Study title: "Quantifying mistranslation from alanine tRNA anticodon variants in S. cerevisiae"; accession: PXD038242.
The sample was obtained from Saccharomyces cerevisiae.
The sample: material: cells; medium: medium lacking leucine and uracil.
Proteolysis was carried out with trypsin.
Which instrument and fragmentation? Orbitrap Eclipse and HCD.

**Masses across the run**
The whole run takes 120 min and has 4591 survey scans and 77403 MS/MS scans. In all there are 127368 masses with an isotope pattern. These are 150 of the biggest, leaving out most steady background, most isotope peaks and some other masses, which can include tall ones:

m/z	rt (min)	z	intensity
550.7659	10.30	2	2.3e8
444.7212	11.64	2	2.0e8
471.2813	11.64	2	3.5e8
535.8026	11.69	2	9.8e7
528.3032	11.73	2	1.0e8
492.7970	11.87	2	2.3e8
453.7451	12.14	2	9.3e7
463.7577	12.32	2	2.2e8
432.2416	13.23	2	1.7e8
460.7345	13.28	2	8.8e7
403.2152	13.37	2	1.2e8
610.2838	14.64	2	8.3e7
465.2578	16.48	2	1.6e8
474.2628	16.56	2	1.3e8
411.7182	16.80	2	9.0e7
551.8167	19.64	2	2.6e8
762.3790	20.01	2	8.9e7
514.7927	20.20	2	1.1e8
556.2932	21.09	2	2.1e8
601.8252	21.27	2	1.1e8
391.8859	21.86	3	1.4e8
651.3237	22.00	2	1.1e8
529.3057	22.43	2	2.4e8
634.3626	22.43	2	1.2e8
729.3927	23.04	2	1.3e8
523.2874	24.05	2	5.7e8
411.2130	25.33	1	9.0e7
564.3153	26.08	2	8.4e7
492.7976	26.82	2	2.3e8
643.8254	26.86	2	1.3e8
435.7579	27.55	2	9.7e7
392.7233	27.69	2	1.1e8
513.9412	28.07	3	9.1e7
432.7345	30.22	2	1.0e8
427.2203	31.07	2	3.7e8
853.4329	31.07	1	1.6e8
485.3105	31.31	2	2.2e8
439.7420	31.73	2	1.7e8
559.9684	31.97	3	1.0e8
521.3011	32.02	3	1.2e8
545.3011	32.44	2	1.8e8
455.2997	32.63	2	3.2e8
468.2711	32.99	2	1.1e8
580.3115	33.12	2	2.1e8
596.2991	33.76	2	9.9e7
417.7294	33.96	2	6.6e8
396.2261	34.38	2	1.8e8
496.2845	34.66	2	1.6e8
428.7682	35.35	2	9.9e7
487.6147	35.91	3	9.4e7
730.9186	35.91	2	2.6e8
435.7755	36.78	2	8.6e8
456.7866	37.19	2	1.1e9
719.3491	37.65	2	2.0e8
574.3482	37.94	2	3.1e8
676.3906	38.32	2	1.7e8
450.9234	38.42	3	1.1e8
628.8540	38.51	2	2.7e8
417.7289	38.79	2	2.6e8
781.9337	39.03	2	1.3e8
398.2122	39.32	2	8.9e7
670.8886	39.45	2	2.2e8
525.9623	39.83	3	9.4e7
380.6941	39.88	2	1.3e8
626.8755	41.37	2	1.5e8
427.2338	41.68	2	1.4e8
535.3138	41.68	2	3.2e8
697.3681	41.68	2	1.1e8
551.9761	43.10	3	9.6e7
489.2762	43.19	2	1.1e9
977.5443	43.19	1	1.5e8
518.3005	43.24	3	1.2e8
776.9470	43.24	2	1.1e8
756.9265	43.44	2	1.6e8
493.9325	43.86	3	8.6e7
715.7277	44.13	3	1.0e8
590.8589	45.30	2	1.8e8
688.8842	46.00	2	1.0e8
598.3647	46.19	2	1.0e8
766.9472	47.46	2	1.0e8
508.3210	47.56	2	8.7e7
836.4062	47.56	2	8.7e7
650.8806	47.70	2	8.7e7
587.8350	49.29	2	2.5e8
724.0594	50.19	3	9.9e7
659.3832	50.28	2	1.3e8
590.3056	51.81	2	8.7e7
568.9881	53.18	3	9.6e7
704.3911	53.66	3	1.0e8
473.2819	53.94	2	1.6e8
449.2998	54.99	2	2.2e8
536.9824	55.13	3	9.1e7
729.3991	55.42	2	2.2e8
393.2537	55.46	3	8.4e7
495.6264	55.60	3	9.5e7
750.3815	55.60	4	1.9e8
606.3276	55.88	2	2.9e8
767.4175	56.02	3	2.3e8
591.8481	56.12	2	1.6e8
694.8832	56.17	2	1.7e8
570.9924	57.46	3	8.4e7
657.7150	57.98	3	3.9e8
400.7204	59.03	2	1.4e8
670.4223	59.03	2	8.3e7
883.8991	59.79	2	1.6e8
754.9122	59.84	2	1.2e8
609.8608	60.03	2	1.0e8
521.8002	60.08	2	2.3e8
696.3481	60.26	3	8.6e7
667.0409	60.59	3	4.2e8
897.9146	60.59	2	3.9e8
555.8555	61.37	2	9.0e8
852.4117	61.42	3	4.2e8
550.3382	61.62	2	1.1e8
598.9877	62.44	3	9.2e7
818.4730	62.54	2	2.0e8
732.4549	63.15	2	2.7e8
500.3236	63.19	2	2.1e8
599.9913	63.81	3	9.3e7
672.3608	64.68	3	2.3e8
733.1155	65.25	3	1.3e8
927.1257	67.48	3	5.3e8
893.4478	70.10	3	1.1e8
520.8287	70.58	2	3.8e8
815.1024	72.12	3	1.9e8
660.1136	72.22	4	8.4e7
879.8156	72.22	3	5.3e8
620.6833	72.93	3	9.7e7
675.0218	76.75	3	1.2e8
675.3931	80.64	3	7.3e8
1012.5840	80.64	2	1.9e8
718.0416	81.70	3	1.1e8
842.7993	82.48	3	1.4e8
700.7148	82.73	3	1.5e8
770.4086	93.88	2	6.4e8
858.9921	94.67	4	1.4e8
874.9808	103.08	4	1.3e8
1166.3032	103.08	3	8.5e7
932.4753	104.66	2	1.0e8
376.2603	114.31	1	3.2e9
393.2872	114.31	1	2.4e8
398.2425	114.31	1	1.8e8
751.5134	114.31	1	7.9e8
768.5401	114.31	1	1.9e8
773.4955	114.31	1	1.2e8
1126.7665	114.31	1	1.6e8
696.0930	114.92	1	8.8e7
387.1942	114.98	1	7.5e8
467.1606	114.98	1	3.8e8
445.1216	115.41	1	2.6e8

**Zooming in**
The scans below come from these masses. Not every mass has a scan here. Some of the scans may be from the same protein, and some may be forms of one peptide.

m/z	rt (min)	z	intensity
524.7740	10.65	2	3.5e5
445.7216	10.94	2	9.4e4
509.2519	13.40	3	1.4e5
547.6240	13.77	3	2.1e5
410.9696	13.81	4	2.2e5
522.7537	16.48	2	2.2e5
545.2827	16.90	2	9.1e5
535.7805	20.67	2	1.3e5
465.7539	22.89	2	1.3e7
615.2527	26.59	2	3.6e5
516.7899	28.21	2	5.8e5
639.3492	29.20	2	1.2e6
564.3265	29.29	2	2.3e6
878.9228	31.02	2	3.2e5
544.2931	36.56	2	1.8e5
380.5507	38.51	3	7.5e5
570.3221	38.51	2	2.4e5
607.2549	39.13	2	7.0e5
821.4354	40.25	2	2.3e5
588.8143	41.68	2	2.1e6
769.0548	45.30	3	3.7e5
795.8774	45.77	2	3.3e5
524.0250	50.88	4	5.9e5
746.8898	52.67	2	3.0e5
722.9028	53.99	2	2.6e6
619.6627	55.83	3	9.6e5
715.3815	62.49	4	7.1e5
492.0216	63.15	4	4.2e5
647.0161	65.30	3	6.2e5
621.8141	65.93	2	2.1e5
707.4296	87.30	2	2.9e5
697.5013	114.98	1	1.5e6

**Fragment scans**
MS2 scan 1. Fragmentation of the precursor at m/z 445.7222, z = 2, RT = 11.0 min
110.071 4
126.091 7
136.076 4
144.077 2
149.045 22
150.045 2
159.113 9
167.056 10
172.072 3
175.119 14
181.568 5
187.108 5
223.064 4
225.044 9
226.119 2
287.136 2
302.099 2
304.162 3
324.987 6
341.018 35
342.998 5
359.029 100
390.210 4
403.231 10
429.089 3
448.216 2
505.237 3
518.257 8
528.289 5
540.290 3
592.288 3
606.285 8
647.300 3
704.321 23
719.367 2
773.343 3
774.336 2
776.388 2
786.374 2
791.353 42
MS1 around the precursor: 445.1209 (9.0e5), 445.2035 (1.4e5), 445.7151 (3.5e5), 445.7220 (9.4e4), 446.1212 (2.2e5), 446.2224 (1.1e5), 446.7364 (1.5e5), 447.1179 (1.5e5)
Ions assigned: 175.119 = y1, 390.210 = y3, 505.237 = y4, 606.285 = y5, 719.367 = y6, 776.388 = y7, 172.072 = b2, 144.077 = a2
Candidate: NGLTDSQR, probable, 90%
From: Nucleolar protein 12 (NOP12, Q08208)
Probable second peptide in the scan: VSGEDVER, 2+, precursor 445.72. Ions: 187.108 = b2, 304.162 = y2, 403.231 = y3, 518.257 = y4, 647.300 = y5, 704.321 = y6, 791.353 = y7

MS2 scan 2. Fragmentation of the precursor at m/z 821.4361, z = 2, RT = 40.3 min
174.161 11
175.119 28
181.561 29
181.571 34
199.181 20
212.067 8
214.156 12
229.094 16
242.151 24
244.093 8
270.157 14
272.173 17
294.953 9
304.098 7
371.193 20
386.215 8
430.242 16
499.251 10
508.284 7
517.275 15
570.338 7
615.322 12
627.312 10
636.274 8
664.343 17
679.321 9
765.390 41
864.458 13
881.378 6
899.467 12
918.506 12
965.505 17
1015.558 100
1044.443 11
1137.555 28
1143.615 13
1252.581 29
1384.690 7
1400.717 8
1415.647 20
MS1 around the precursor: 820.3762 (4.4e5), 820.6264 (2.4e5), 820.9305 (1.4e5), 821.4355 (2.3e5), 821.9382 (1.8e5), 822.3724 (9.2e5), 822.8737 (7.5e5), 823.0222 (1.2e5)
Ions assigned: 175.119 = y1, 918.506 = y7, 1015.558 = y8, 508.284 = y8++, 1143.615 = y9, 1400.717 = y11, 242.151 = b2, 371.193 = b3, 499.251 = b4, 627.312 = b5, 214.156 = a2
Candidate: K[Acetyl]AEQQPPTFK[Acetyl]EVR, probable, 90%
From: Holocytochrome-c synthase (CYC3, P06182)

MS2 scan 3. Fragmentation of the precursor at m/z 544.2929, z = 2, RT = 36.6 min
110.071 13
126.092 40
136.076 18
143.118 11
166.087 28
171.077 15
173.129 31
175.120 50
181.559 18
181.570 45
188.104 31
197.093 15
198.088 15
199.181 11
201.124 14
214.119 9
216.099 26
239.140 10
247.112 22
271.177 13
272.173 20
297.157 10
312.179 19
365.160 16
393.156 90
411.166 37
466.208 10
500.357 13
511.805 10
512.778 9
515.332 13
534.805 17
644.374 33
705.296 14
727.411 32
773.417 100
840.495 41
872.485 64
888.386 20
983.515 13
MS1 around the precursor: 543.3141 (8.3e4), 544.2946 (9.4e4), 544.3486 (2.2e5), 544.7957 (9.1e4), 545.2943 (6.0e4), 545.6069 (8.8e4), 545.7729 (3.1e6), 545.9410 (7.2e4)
Ions assigned: 175.120 = y1, 515.332 = y4, 644.374 = y5, 773.417 = y6, 872.485 = y7, 216.099 = b2, 271.177 = y2-NH3, 198.088 = b2-H2O, 297.157 = b3-H2O, 188.104 = a2
Candidate: NTVEENILR, secure, 99%
From: Uncharacterized ATP-dependent helicase IRC20 (IRC20, Q06554)

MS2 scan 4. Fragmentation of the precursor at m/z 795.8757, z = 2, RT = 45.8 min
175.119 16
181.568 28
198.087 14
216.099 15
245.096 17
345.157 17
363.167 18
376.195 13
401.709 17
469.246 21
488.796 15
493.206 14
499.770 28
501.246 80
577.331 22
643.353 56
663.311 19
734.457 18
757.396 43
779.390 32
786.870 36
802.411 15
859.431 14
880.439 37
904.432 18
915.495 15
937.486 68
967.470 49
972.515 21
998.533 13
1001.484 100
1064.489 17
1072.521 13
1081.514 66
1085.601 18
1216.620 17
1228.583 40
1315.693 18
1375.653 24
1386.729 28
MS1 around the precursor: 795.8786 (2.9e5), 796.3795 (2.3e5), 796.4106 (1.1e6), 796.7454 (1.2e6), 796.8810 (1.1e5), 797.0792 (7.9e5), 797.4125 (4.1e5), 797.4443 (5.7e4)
Ions assigned: 175.119 = y1, 577.331 = y5, 779.390 = y7, 880.439 = y8, 967.470 = y9, 1081.514 = y10, 1228.583 = y11, 1375.653 = y12, 216.099 = b2, 363.167 = b3, 1064.489 = y10-NH3, 198.087 = b2-H2O, 345.157 = b3-H2O, 493.206 = b4-NH3, 786.870 = prec-H2O++
Candidate: QSFFNSTSDTTLSR, secure, 99%
From: Protein PAM1 (PAM1, P37304)

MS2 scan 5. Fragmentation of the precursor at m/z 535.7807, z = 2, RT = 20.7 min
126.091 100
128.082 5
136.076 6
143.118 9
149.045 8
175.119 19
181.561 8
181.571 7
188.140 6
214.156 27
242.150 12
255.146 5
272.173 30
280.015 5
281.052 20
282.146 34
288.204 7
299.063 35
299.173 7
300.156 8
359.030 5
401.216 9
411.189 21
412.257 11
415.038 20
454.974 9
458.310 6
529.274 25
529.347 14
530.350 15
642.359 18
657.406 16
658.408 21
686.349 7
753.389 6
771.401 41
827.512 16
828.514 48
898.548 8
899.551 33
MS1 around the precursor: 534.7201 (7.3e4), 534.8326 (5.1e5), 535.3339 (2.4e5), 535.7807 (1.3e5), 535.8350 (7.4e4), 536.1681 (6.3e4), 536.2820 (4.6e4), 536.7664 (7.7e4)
Ions assigned: 175.119 = y1, 272.173 = y2, 401.216 = y3, 529.274 = y4, 642.359 = y5, 771.401 = y6, 300.156 = b2, 255.146 = y2-NH3, 753.389 = y6-H2O, 282.146 = b2-H2O, 411.189 = b3-H2O, 126.091 = immonium K(ac)-NH3, 143.118 = immonium K(ac)
Candidate: EK[Acetyl]EIQEPR, secure, 98%
From: Uncharacterized ATP-dependent helicase IRC20 (IRC20, Q06554)

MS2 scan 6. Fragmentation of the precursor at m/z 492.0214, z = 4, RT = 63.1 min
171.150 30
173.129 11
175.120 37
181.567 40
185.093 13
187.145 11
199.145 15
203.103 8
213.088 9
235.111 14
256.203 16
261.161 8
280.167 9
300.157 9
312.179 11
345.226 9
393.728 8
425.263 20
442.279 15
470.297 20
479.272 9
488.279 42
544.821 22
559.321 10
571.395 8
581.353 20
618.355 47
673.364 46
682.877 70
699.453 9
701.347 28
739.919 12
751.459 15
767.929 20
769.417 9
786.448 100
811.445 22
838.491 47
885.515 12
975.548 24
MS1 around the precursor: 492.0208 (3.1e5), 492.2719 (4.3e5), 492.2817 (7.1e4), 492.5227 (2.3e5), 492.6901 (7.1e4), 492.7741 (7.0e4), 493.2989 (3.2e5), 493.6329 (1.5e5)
Ions assigned: 175.120 = y1, 312.179 = y2, 425.263 = y3, 581.353 = y5, 751.459 = y6, 838.491 = y7, 280.167 = y7+++, 975.548 = y8, 488.279 = y8++, 544.821 = y9++, 618.355 = y10++, 682.877 = y11++, 767.929 = y13++, 811.445 = y14++, 479.272 = y8-H2O++, 213.088 = b2-H2O, 203.103 = a2, 261.161 = internal FL, 300.157 = internal GLE
Candidate: ETLSGLEFLHSK[Acetyl]GVLHR, secure, 99%
From: Serine/threonine-protein kinase STE20 (STE20, Q03497)

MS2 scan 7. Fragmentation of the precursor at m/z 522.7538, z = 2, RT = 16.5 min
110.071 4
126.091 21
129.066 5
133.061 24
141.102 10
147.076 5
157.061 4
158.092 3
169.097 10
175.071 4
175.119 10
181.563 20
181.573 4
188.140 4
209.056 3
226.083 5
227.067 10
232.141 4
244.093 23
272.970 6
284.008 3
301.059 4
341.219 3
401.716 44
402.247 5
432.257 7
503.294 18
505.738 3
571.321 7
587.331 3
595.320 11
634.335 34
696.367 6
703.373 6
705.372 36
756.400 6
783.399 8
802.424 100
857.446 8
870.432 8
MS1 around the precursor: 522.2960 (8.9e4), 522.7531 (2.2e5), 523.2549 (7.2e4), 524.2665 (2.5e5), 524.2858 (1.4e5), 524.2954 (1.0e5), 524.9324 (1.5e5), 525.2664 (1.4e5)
Ions assigned: 175.119 = y1, 432.257 = y4, 595.320 = y5, 696.367 = y6, 783.399 = y7, 870.432 = y8, 175.071 = b2, 158.092 = y1-NH3, 157.061 = b2-H2O, 244.093 = b3-H2O, 147.076 = a2
Candidate: SSSSTYGSIR, secure, 99%
From: Uncharacterized membrane protein YDL180W (YDL180W, Q12301)

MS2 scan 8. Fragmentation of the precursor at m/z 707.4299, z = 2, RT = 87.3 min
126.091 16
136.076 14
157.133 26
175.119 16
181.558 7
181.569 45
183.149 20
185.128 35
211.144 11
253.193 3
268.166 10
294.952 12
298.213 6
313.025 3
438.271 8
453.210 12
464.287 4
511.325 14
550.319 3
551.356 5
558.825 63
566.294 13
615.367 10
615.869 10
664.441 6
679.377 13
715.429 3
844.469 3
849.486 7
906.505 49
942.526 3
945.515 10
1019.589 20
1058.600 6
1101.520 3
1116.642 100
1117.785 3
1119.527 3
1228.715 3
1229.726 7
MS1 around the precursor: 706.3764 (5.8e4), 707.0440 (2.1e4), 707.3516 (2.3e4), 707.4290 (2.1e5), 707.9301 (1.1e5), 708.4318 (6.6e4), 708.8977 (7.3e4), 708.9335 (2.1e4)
Ions assigned: 175.119 = y1, 453.210 = y3, 566.294 = y4, 679.377 = y5, 849.486 = y6, 906.505 = y7, 1019.589 = y8, 1116.642 = y9, 558.825 = y9++, 1229.726 = y10, 615.367 = y10++, 185.128 = b2, 298.213 = b3, 157.133 = a2, 183.149 = internal LP-CO, 211.144 = internal LP, 268.166 = internal PLG, 438.271 = internal PLGK[Acetyl], 551.356 = internal PLGK[Acetyl]L, 664.441 = internal PLGK[Acetyl]LI, 126.091 = immonium K(ac)-NH3, 136.076 = immonium Y, 615.869 = y10++ 13C
Candidate: ALLPLGK[Acetyl]LIYDR, secure, 99%
From: Halotolerance protein 9 (HAL9, Q12180)

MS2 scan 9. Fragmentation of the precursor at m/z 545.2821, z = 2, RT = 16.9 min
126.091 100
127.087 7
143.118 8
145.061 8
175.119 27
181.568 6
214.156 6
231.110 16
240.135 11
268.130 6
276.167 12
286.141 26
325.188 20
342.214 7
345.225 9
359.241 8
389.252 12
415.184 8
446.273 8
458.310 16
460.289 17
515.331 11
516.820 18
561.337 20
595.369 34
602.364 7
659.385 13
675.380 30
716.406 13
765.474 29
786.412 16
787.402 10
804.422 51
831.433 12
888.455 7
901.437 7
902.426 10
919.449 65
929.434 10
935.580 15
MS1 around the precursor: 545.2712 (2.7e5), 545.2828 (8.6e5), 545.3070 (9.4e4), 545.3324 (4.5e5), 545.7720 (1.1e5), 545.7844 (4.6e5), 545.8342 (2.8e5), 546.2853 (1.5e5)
Ions assigned: 175.119 = y1, 276.167 = y2, 389.252 = y3, 460.289 = y4, 561.337 = y5, 675.380 = y6, 804.422 = y7, 919.449 = y8, 286.141 = b2, 415.184 = b3, 786.412 = y7-H2O, 787.402 = y7-NH3, 901.437 = y8-H2O, 902.426 = y8-NH3, 268.130 = b2-H2O, 143.118 = a1, 126.091 = immonium K(ac)-NH3
Candidate: K[Acetyl]DENTALTR, probable, 95%; [Acetyl]-KDENTALTR, outside chance, 5%
The site of the modification is ambiguous.
From: Protein PAM1 (PAM1, P37304)

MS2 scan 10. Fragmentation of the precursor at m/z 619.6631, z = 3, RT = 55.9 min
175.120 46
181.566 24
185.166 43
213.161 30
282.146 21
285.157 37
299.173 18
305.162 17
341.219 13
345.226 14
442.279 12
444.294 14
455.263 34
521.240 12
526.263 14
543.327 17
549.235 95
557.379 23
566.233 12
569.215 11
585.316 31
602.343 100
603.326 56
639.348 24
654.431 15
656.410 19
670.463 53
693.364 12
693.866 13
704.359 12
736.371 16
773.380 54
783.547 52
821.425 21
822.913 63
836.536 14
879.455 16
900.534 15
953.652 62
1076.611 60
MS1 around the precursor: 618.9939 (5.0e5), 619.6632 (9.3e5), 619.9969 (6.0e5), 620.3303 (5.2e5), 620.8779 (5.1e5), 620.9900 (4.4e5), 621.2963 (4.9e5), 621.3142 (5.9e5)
Ions assigned: 175.120 = y1, 526.263 = y4, 639.348 = y5, 1076.611 = y9, 693.364 = y12++, 773.380 = y13++, 822.913 = y14++, 879.455 = y15++, 213.161 = b2, 185.166 = a2, 341.219 = internal NLI, 693.866 = y12++ 13C
Candidate: VLVC[Carbamidomethyl]GDHPNLILYTSR, secure, 99%
From: Protein PAM1 (PAM1, P37304)

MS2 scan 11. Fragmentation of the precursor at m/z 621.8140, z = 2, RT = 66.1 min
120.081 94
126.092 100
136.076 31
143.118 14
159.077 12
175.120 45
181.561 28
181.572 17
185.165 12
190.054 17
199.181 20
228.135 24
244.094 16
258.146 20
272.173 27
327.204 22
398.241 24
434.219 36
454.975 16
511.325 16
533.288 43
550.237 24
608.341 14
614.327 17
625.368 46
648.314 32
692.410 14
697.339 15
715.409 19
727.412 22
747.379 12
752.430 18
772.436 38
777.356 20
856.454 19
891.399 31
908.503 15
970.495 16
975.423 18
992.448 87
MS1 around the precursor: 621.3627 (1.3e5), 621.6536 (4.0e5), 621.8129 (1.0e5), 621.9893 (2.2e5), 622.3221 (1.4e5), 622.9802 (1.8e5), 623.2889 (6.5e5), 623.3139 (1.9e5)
Ions assigned: 175.120 = y1, 272.173 = y2, 614.327 = y5, 727.412 = y6, 856.454 = y7, 970.495 = y8
Candidate: [Acetyl]-MVNELENVPR, probable, 90%
From: Palmitoyltransferase AKR1 (AKR1, P39010)

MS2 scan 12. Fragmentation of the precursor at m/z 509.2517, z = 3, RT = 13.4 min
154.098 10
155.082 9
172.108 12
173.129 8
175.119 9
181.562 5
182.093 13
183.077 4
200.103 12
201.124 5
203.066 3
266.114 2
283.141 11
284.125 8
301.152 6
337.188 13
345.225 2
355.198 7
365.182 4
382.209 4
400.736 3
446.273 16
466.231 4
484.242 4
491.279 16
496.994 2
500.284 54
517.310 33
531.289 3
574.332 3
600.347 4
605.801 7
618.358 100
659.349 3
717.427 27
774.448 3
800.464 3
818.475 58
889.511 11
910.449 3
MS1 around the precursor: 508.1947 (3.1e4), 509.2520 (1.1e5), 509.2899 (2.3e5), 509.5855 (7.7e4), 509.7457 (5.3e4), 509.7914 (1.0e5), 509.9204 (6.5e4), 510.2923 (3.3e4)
Ions assigned: 175.119 = y1, 531.289 = y5, 659.349 = y6, 910.449 = y8, 605.801 = y11++, 203.066 = b2
Candidate: SDISNVNHQTGTPR, probable, 90%
From: Halotolerance protein 9 (HAL9, Q12180)

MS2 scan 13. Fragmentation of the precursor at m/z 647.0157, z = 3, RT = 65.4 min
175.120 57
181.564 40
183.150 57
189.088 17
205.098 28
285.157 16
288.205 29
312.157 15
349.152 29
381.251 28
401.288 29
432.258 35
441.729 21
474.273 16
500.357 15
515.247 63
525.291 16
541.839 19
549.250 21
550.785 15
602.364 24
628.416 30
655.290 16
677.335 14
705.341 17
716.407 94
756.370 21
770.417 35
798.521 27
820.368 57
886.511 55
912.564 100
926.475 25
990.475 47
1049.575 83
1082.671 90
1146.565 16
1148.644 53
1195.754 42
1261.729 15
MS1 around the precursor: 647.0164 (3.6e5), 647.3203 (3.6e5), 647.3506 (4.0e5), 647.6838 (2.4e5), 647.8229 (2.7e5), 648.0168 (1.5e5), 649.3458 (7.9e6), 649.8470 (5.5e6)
Ions assigned: 175.120 = y1, 432.258 = y4, 602.364 = y5, 716.407 = y6, 886.511 = y7, 1049.575 = y8, 525.291 = y8++, 1148.644 = y9, 1261.729 = y10, 515.247 = b5, 312.157 = b3-H2O, 189.088 = a2, 349.152 = internal NAY
Candidate: DTINAYIVYK[Acetyl]NK[Acetyl]SAVR, probable, 90%
From: Nucleolar protein 12 (NOP12, Q08208)

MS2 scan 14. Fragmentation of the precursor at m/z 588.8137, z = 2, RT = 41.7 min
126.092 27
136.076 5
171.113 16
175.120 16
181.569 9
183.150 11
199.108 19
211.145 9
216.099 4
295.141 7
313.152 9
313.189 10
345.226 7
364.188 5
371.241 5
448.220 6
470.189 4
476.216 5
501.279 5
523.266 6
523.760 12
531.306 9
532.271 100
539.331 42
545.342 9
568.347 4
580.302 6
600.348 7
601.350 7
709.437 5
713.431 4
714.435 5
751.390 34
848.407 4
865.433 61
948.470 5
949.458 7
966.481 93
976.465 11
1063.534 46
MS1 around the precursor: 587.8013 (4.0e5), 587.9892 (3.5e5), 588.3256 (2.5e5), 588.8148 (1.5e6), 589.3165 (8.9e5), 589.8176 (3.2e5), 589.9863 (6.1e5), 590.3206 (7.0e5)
Ions assigned: 175.120 = y1, 345.226 = y2, 531.306 = y3, 751.390 = y5, 865.433 = y6, 966.481 = y7, 1063.534 = y8, 532.271 = y8++, 211.145 = b2, 848.407 = y6-NH3, 948.470 = y7-H2O, 949.458 = y7-NH3, 523.266 = y8-H2O++, 523.760 = y8-NH3++, 183.150 = a2, 580.302 = prec-NH3++, 171.113 = internal PT-CO, 199.108 = internal PT, 216.099 = internal TN, 295.141 = internal PTN-H2O, 313.152 = internal PTN, 476.216 = internal PTNY, 126.092 = immonium K(ac)-NH3, 136.076 = immonium Y
Candidate: IPTNYGWK[Acetyl]R, secure, 99%
From: Palmitoyltransferase AKR1 (AKR1, P39010)

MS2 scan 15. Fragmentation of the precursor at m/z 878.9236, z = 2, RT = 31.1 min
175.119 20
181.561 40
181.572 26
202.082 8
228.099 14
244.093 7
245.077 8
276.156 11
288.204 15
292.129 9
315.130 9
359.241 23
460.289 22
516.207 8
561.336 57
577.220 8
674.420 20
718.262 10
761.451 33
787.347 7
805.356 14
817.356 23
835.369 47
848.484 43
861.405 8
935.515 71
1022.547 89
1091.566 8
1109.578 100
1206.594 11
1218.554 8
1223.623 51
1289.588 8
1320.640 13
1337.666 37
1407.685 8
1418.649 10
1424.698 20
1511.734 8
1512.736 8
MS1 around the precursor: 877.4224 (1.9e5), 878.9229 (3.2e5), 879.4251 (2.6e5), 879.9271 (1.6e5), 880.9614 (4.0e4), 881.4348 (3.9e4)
Ions assigned: 175.119 = y1, 288.204 = y2, 359.241 = y3, 460.289 = y4, 561.336 = y5, 674.420 = y6, 761.451 = y7, 848.484 = y8, 935.515 = y9, 1022.547 = y10, 1109.578 = y11, 1223.623 = y12, 1337.666 = y13, 1424.698 = y14, 1511.734 = y15, 1091.566 = y11-H2O, 1206.594 = y12-NH3, 1320.640 = y13-NH3, 228.099 = b3-H2O, 315.130 = b4-H2O, 516.207 = b6-H2O, 718.262 = b8-NH3, 202.082 = internal SN, 1512.736 = y15 13C
Candidate: ASSSSNNSSSSSITTALR, secure, 99%
From: Serine/threonine-protein kinase STE20 (STE20, Q03497)

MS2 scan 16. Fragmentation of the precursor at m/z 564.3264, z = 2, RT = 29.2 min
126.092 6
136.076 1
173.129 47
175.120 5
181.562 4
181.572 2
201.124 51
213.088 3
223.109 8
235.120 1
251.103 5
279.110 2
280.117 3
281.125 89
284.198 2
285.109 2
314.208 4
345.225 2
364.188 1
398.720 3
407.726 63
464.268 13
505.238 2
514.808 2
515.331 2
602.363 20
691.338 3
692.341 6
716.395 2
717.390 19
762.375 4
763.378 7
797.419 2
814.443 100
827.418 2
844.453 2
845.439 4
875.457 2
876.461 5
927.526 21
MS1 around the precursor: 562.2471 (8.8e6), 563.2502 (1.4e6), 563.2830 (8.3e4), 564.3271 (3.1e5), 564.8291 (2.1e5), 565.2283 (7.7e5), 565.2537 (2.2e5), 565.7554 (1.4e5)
Ions assigned: 175.120 = y1, 345.225 = y2, 515.331 = y3, 602.363 = y4, 717.390 = y5, 814.443 = y6, 407.726 = y6++, 927.526 = y7, 464.268 = y7++, 201.124 = b2, 314.208 = b3, 797.419 = y6-NH3, 398.720 = y6-H2O++, 173.129 = a2, 213.088 = internal PD, 126.092 = immonium K(ac)-NH3
Candidate: TVLPDSK[Acetyl]K[Acetyl]R, probable, 90%
From: Nucleolar protein 12 (NOP12, Q08208)

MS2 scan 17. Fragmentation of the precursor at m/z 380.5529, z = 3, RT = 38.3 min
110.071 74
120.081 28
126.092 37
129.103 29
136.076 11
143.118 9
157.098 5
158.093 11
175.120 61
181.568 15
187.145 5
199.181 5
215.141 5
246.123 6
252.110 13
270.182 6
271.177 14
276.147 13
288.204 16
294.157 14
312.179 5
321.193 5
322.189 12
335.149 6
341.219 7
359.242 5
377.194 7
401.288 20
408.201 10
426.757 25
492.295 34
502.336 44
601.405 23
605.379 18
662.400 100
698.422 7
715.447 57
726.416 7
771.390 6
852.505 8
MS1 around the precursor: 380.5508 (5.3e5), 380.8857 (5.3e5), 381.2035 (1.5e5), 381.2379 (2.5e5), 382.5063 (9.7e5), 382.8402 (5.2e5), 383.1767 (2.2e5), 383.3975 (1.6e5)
Ions assigned: 175.120 = y1, 288.204 = y2, 401.288 = y3, 502.336 = y4, 601.405 = y5, 715.447 = y6, 852.505 = y7, 426.757 = y7++, 158.093 = y1-NH3, 271.177 = y2-NH3, 698.422 = y6-NH3, 129.103 = internal GV-CO, 157.098 = internal GV, 187.145 = internal TL-CO, 215.141 = internal TL, 252.110 = internal HN, 294.157 = internal GVH, 408.201 = internal GVHN, 110.071 = immonium H
Candidate: MGVHNVTLLR, secure, 99%
From: Palmitoyltransferase AKR1 (AKR1, P39010)

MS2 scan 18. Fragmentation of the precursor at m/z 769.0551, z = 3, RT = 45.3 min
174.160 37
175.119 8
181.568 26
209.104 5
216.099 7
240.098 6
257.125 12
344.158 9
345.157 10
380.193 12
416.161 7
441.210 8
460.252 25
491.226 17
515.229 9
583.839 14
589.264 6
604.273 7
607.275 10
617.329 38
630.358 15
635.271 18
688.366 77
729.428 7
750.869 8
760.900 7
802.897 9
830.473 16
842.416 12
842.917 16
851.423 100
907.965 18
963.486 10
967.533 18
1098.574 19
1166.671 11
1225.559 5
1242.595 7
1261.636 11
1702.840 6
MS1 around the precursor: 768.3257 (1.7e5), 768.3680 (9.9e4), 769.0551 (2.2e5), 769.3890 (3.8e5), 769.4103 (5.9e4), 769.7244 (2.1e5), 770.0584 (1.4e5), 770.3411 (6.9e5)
Ions assigned: 175.119 = y1, 460.252 = y4, 630.358 = y5, 729.428 = y6, 830.473 = y7, 967.533 = y8, 1098.574 = y9, 1261.636 = y10, 802.897 = y13++, 851.423 = y14++, 907.965 = y15++, 491.226 = b4, 750.869 = y12-NH3++, 842.416 = y14-H2O++, 842.917 = y14-NH3++, 963.486 = y16-NH3++, 345.157 = b3-H2O, 216.099 = internal SQ, 257.125 = internal QQ, 344.158 = internal SQQ, 441.210 = internal PSQQ, 604.273 = internal PSQQY
Candidate: FSQQIPSQQYMHTVK[Acetyl]PTSR, secure, 99%
From: Protein PAM1 (PAM1, P37304)

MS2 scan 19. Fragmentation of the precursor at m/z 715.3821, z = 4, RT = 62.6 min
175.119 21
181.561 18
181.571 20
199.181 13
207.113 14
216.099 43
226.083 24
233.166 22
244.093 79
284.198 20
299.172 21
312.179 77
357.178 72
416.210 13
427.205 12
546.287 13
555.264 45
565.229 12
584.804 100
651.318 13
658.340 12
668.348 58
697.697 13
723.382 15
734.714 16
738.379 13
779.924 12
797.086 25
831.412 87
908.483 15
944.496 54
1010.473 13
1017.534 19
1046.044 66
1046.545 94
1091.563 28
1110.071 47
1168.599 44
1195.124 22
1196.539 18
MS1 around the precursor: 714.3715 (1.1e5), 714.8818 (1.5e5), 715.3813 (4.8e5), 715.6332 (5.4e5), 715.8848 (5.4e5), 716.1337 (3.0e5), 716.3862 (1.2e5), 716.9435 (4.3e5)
Ions assigned: 175.119 = y1, 312.179 = y2, 427.205 = y3, 555.264 = y4, 668.348 = y5, 831.412 = y6, 416.210 = y6++, 944.496 = y7, 1091.563 = y8, 546.287 = y8++, 1017.534 = y16++, 1046.044 = y17++, 697.697 = y17+++, 1110.071 = y18++, 1195.124 = y19++, 797.086 = y19+++, 244.093 = b2, 357.178 = b3, 651.318 = y5-NH3, 226.083 = b2-H2O, 216.099 = a2, 284.198 = internal IK[Acetyl], 299.172 = internal K[Acetyl]Q, 1046.545 = y17++ 13C
Candidate: NELIK[Acetyl]QGPK[Acetyl]RPTSAYFLYLQDHR, probable, 90%
From: ARS-binding factor 2, mitochondrial (ABF2, Q02486)

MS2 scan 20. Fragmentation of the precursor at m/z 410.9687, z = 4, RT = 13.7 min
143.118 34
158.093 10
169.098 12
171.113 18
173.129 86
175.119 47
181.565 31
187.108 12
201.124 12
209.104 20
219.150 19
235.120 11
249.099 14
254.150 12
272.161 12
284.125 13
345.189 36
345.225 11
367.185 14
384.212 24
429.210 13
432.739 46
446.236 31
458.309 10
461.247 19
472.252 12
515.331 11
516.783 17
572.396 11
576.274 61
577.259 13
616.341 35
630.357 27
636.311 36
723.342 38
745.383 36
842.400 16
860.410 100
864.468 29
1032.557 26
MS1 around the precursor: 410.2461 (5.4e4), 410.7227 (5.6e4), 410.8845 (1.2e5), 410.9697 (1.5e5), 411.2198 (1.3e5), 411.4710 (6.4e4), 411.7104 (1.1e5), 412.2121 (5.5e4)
Ions assigned: 175.119 = y1, 345.225 = y2, 515.331 = y3, 630.357 = y4, 384.212 = y5++, 864.468 = y6, 432.739 = y6++, 1032.557 = y8, 516.783 = y8++, 158.093 = y1-NH3, 284.125 = b3-H2O, 187.108 = a2, 143.118 = immonium K(ac)
Candidate: VDSVAHPAPHDK[Acetyl]K[Acetyl]R, probable, 90%
From: Nucleolar protein 12 (NOP12, Q08208)

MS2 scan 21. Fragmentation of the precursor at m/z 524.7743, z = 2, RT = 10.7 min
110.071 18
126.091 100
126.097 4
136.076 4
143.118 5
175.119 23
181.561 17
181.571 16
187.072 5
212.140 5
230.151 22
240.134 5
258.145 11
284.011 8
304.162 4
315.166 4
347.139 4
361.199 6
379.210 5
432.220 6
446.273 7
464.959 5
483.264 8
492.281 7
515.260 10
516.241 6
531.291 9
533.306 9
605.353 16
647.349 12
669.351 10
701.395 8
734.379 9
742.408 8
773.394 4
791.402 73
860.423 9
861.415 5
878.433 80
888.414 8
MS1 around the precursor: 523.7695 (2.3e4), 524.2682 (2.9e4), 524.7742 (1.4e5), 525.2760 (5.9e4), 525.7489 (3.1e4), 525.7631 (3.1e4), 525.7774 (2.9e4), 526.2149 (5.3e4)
Ions assigned: 175.119 = y1, 446.273 = y4, 533.306 = y5, 647.349 = y6, 734.379 = y7, 791.402 = y8, 878.433 = y9, 258.145 = b2, 315.166 = b3, 516.241 = b5, 773.394 = y8-H2O, 860.423 = y9-H2O, 861.415 = y9-NH3, 240.134 = b2-H2O, 143.118 = a1, 230.151 = a2, 126.091 = immonium K(ac)-NH3
Candidate: K[Acetyl]SGSNSGTLR, probable, 90%; [Acetyl]-KSGSNSGTLR, outside chance, 5%
The site of the modification is ambiguous.
From: Serine/threonine-protein kinase STE20 (STE20, Q03497)

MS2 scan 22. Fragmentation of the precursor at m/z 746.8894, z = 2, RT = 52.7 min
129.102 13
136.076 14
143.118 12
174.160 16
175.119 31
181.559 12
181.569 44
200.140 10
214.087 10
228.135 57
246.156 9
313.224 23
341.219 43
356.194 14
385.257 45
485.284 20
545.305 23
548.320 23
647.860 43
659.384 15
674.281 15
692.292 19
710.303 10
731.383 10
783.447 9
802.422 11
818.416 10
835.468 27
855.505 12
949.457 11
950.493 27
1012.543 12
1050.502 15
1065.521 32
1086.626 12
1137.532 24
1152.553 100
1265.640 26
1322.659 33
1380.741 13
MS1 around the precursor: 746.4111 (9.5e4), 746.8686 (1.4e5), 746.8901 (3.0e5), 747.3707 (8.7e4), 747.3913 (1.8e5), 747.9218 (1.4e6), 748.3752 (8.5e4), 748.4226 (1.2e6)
Ions assigned: 175.119 = y1, 385.257 = y3, 548.320 = y4, 835.468 = y7, 950.493 = y8, 1065.521 = y9, 1152.553 = y10, 1265.640 = y11, 1322.659 = y12, 228.135 = b2, 341.219 = b3, 143.118 = a1, 200.140 = a2, 313.224 = a3, 136.076 = immonium Y
Candidate: K[Acetyl]GISDDSSLYPIR, secure, 99%
From: Halotolerance protein 9 (HAL9, Q12180)

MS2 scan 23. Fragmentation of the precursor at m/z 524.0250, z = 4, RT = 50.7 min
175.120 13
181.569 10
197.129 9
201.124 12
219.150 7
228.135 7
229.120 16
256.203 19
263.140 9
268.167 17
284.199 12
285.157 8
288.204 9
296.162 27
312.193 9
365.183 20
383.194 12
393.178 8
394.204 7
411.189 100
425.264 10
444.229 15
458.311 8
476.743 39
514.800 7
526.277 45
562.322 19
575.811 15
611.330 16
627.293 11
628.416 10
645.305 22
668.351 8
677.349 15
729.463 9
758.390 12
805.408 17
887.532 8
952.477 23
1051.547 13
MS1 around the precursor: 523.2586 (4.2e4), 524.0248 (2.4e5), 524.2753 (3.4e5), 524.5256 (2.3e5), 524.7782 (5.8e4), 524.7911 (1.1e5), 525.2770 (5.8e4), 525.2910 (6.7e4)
Ions assigned: 175.120 = y1, 288.204 = y2, 425.264 = y3, 562.322 = y4, 677.349 = y5, 805.408 = y6, 952.477 = y7, 476.743 = y7++, 1051.547 = y8, 526.277 = y8++, 575.811 = y9++, 611.330 = y10++, 668.351 = y11++, 284.199 = b2, 444.229 = b3, 645.305 = b5, 758.390 = b6, 394.204 = y6-H2O++, 627.293 = b5-H2O, 256.203 = a2, 228.135 = internal NL, 285.157 = internal NAV
Candidate: K[Acetyl]IC[Carbamidomethyl]SNLNAVVFQDHHLR, favoured, 70%; [Acetyl]-KIC[Carbamidomethyl]SNLNAVVFQDHHLR, outside chance, 25%
The site of the modification is ambiguous.
From: Nucleolar protein 12 (NOP12, Q08208)

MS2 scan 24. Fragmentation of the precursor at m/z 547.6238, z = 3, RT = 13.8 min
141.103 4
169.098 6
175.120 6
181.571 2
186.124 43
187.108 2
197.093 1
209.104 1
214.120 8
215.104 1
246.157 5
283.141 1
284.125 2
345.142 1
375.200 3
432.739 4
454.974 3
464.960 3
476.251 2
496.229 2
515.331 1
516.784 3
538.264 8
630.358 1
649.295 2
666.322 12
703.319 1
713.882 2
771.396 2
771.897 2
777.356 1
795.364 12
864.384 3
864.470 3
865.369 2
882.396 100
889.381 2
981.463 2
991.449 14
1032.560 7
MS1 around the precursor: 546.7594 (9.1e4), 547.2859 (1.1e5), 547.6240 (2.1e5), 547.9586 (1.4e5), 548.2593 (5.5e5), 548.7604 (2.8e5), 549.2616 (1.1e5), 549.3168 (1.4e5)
Ions assigned: 175.120 = y1, 515.331 = y3, 630.358 = y4, 864.470 = y6, 432.739 = y6++, 1032.560 = y8, 516.784 = y8++, 713.882 = y12++, 771.396 = y13++, 215.104 = b2, 197.093 = b2-H2O, 284.125 = b3-H2O, 187.108 = a2, 771.897 = y13++ 13C
Candidate: VDSVAHPAPHDK[Acetyl]K[Acetyl]R, uncertain, 40%
From: Nucleolar protein 12 (NOP12, Q08208), if the peptide is right

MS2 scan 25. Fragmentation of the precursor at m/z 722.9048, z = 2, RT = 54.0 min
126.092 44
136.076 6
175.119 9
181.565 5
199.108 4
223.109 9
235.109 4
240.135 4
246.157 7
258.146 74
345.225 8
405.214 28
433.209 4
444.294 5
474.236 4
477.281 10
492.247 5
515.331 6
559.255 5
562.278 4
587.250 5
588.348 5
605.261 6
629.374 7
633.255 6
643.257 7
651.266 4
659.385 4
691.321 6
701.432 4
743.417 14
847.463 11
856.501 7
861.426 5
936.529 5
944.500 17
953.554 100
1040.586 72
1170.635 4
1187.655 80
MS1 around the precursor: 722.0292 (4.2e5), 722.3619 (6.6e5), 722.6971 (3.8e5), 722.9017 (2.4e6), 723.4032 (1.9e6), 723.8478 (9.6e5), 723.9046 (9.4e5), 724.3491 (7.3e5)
Ions assigned: 175.119 = y1, 246.157 = y2, 345.225 = y3, 444.294 = y4, 515.331 = y5, 629.374 = y6, 743.417 = y7, 856.501 = y8, 953.554 = y9, 477.281 = y9++, 1040.586 = y10, 1187.655 = y11, 258.146 = b2, 405.214 = b3, 492.247 = b4, 936.529 = y9-NH3, 1170.635 = y11-NH3, 240.135 = b2-H2O, 474.236 = b4-H2O, 235.109 = internal FS, 126.092 = immonium K(ac)-NH3
Candidate: SK[Acetyl]FSPLNNAVVAR, probable, 95%
From: Palmitoyltransferase AKR1 (AKR1, P39010)

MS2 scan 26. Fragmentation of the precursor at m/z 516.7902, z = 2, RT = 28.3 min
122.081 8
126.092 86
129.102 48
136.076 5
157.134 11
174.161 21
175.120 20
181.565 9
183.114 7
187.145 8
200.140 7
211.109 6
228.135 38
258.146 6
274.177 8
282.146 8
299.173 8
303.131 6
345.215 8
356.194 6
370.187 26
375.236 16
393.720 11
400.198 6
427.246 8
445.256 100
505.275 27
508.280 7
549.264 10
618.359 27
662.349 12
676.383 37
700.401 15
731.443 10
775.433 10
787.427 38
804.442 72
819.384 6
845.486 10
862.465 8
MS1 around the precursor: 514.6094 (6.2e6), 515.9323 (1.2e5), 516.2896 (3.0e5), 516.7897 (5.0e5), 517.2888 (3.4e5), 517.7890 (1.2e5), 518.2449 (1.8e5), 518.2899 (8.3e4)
Ions assigned: 175.120 = y1, 549.264 = y5, 662.349 = y6, 775.433 = y7, 862.465 = y8, 258.146 = b2, 787.427 = b7, 508.280 = prec-NH3++, 126.092 = immonium K(ac)-NH3
Candidate: K[Acetyl]SILSSEAR, probable, 90%
From: Uncharacterized ATP-dependent helicase IRC20 (IRC20, Q06554)

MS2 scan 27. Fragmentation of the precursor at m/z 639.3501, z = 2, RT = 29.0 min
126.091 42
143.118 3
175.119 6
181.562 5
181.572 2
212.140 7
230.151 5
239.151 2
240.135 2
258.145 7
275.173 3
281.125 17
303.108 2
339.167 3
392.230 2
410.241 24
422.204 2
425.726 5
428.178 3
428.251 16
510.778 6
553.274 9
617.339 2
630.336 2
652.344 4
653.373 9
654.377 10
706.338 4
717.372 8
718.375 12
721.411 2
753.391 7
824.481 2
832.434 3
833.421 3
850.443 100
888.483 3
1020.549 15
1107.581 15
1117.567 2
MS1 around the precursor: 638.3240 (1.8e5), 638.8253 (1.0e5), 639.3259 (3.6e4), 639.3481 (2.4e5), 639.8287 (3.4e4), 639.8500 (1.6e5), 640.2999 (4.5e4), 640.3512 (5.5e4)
Ions assigned: 175.119 = y1, 553.274 = y4, 652.344 = y5, 753.391 = y6, 850.443 = y7, 425.726 = y7++, 1020.549 = y8, 510.778 = y8++, 1107.581 = y9, 258.145 = b2, 428.251 = b3, 832.434 = y7-H2O, 833.421 = y7-NH3, 240.135 = b2-H2O, 410.241 = b3-H2O, 143.118 = a1, 230.151 = a2, 630.336 = prec-H2O++, 126.091 = immonium K(ac)-NH3
Candidate: K[Acetyl]SK[Acetyl]PTVSQYR, probable, 90%
From: Heme A synthase COX15 (COX15, P40086)

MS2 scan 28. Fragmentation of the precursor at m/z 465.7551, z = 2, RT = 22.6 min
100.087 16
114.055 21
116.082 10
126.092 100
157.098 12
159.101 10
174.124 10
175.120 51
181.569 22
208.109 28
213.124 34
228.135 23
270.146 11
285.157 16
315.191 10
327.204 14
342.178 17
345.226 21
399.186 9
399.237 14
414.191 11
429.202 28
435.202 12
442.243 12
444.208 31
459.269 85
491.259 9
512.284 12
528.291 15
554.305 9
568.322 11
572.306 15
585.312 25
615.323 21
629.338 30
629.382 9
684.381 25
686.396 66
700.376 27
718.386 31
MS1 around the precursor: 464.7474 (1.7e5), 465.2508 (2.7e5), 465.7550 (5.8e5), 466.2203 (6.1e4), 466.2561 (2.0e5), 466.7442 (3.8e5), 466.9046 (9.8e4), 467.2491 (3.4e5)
Ions assigned: no assignments
Candidate: unknown

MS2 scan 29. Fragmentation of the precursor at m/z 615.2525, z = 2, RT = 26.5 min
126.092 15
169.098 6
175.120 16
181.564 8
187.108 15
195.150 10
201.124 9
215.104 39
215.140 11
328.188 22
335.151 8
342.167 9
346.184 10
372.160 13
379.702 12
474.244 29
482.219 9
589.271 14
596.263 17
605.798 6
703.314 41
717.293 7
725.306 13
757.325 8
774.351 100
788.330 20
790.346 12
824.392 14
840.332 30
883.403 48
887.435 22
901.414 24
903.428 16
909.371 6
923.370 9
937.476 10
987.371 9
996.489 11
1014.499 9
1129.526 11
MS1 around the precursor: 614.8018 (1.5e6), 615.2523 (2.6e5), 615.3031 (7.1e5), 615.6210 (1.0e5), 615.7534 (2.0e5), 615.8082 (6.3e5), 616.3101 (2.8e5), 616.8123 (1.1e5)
Ions assigned: 175.120 = y1, 335.151 = y2, 482.219 = y3, 596.263 = y4, 725.306 = y5, 840.332 = y6, 987.371 = y7, 923.370 = y7-CH4SO, 372.160 = b3-H2O, 215.140 = a2
Candidate: ELM[Oxidation]DENFC[Carbamidomethyl]R, secure, 99%
From: Heme A synthase COX15 (COX15, P40086)

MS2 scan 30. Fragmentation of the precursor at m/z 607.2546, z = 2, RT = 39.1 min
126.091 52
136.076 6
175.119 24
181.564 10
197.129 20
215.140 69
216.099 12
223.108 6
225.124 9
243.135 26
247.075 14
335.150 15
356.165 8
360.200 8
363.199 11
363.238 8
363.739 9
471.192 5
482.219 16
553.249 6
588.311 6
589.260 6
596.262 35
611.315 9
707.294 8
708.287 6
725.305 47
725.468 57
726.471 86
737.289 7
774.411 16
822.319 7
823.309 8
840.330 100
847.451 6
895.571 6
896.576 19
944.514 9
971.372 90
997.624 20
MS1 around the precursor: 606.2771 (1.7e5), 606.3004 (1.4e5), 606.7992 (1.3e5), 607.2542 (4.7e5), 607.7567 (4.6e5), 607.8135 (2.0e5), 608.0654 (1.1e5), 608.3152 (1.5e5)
Compared with scan 29, the neutral mass is about 16.00 Da lighter. The peaks in common include scan 29's y1, y2, y3, y4, y5 and y6. Moved by the same mass: scan 29's y7 to 971.372.
Ions assigned: 175.119 = y1, 335.150 = y2, 482.219 = y3, 596.262 = y4, 725.305 = y5, 840.330 = y6, 971.372 = y7, 243.135 = b2, 707.294 = y5-H2O, 822.319 = y6-H2O, 823.309 = y6-NH3, 225.124 = b2-H2O, 356.165 = b3-H2O, 471.192 = b4-H2O, 215.140 = a2, 247.075 = internal MD
Candidate: ELMDENFC[Carbamidomethyl]R, secure, 99%
From: Heme A synthase COX15 (COX15, P40086)

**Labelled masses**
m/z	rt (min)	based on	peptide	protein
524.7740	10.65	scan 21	K[Acetyl]SGSNSGTLR (site uncertain)	STE20
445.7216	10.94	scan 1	NGLTDSQR	NOP12
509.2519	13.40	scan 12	SDISNVNHQTGTPR	HAL9
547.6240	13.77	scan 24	VDSVAHPAPHDK[Acetyl]K[Acetyl]R (only a guess)	NOP12, if the peptide is right
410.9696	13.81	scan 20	VDSVAHPAPHDK[Acetyl]K[Acetyl]R	NOP12
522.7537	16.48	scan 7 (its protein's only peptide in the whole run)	SSSSTYGSIR	YDL180W (rests on one peptide)
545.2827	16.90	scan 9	K[Acetyl]DENTALTR (site uncertain)	PAM1
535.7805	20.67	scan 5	EK[Acetyl]EIQEPR	IRC20
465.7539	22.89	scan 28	not assigned	-
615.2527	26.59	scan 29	ELM[Oxidation]DENFC[Carbamidomethyl]R	COX15
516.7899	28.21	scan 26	K[Acetyl]SILSSEAR	IRC20
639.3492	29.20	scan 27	K[Acetyl]SK[Acetyl]PTVSQYR	COX15
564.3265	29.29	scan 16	TVLPDSK[Acetyl]K[Acetyl]R	NOP12
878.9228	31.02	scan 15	ASSSSNNSSSSSITTALR	STE20
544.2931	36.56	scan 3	NTVEENILR	IRC20
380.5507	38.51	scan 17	MGVHNVTLLR	AKR1
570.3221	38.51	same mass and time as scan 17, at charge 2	MGVHNVTLLR	AKR1
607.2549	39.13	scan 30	ELMDENFC[Carbamidomethyl]R	COX15
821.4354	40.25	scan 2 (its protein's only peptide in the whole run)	K[Acetyl]AEQQPPTFK[Acetyl]EVR	CYC3 (rests on one peptide)
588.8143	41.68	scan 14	IPTNYGWK[Acetyl]R	AKR1
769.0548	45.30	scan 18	FSQQIPSQQYMHTVK[Acetyl]PTSR	PAM1
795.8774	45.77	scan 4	QSFFNSTSDTTLSR	PAM1
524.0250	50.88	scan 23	K[Acetyl]IC[Carbamidomethyl]SNLNAVVFQDHHLR (site uncertain)	NOP12
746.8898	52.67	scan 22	K[Acetyl]GISDDSSLYPIR	HAL9
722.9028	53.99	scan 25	SK[Acetyl]FSPLNNAVVAR	AKR1
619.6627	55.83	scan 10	VLVC[Carbamidomethyl]GDHPNLILYTSR	PAM1
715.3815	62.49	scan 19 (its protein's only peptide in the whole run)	NELIK[Acetyl]QGPK[Acetyl]RPTSAYFLYLQDHR	ABF2 (rests on one peptide)
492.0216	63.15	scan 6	ETLSGLEFLHSK[Acetyl]GVLHR	STE20
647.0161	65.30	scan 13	DTINAYIVYK[Acetyl]NK[Acetyl]SAVR	NOP12
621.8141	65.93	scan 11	[Acetyl]-MVNELENVPR	AKR1
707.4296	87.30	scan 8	ALLPLGK[Acetyl]LIYDR	HAL9
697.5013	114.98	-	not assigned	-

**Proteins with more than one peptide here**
- Scans 1, 13, 16, 20 and 23: 5 peptides of Nucleolar protein 12 (NOP12, Q08208). These scans cover residues 43-51, 233-279 and 385-392 of its 459 residues. Scan 24 may belong here too.
- Scans 3, 5 and 26: 3 peptides of Uncharacterized ATP-dependent helicase IRC20 (IRC20, Q06554). These scans cover residues 934-942, 1298-1305 and 1488-1496 of its 1556 residues.
- Scans 4, 9, 10 and 18: 4 peptides of Protein PAM1 (PAM1, P37304). These scans cover residues 7-22, 353-361, 470-483 and 602-620 of its 830 residues.
- Scans 6, 15 and 21: 3 peptides of Serine/threonine-protein kinase STE20 (STE20, Q03497). These scans cover residues 288-297, 319-336 and 722-738 of its 939 residues.
- Scans 8, 12 and 22: 3 peptides of Halotolerance protein 9 (HAL9, Q12180). These scans cover residues 32-45, 949-961 and 1007-1018 of its 1030 residues.
- Scans 11, 14, 17 and 25: 4 peptides of Palmitoyltransferase AKR1 (AKR1, P39010). These scans cover residues 1-10, 375-384, 483-495 and 701-709 of its 764 residues.
- Scans 27, 29 and 30: 2 peptides of Heme A synthase COX15 (COX15, P40086). These scans cover residues 232-241 and 337-345 of its 486 residues.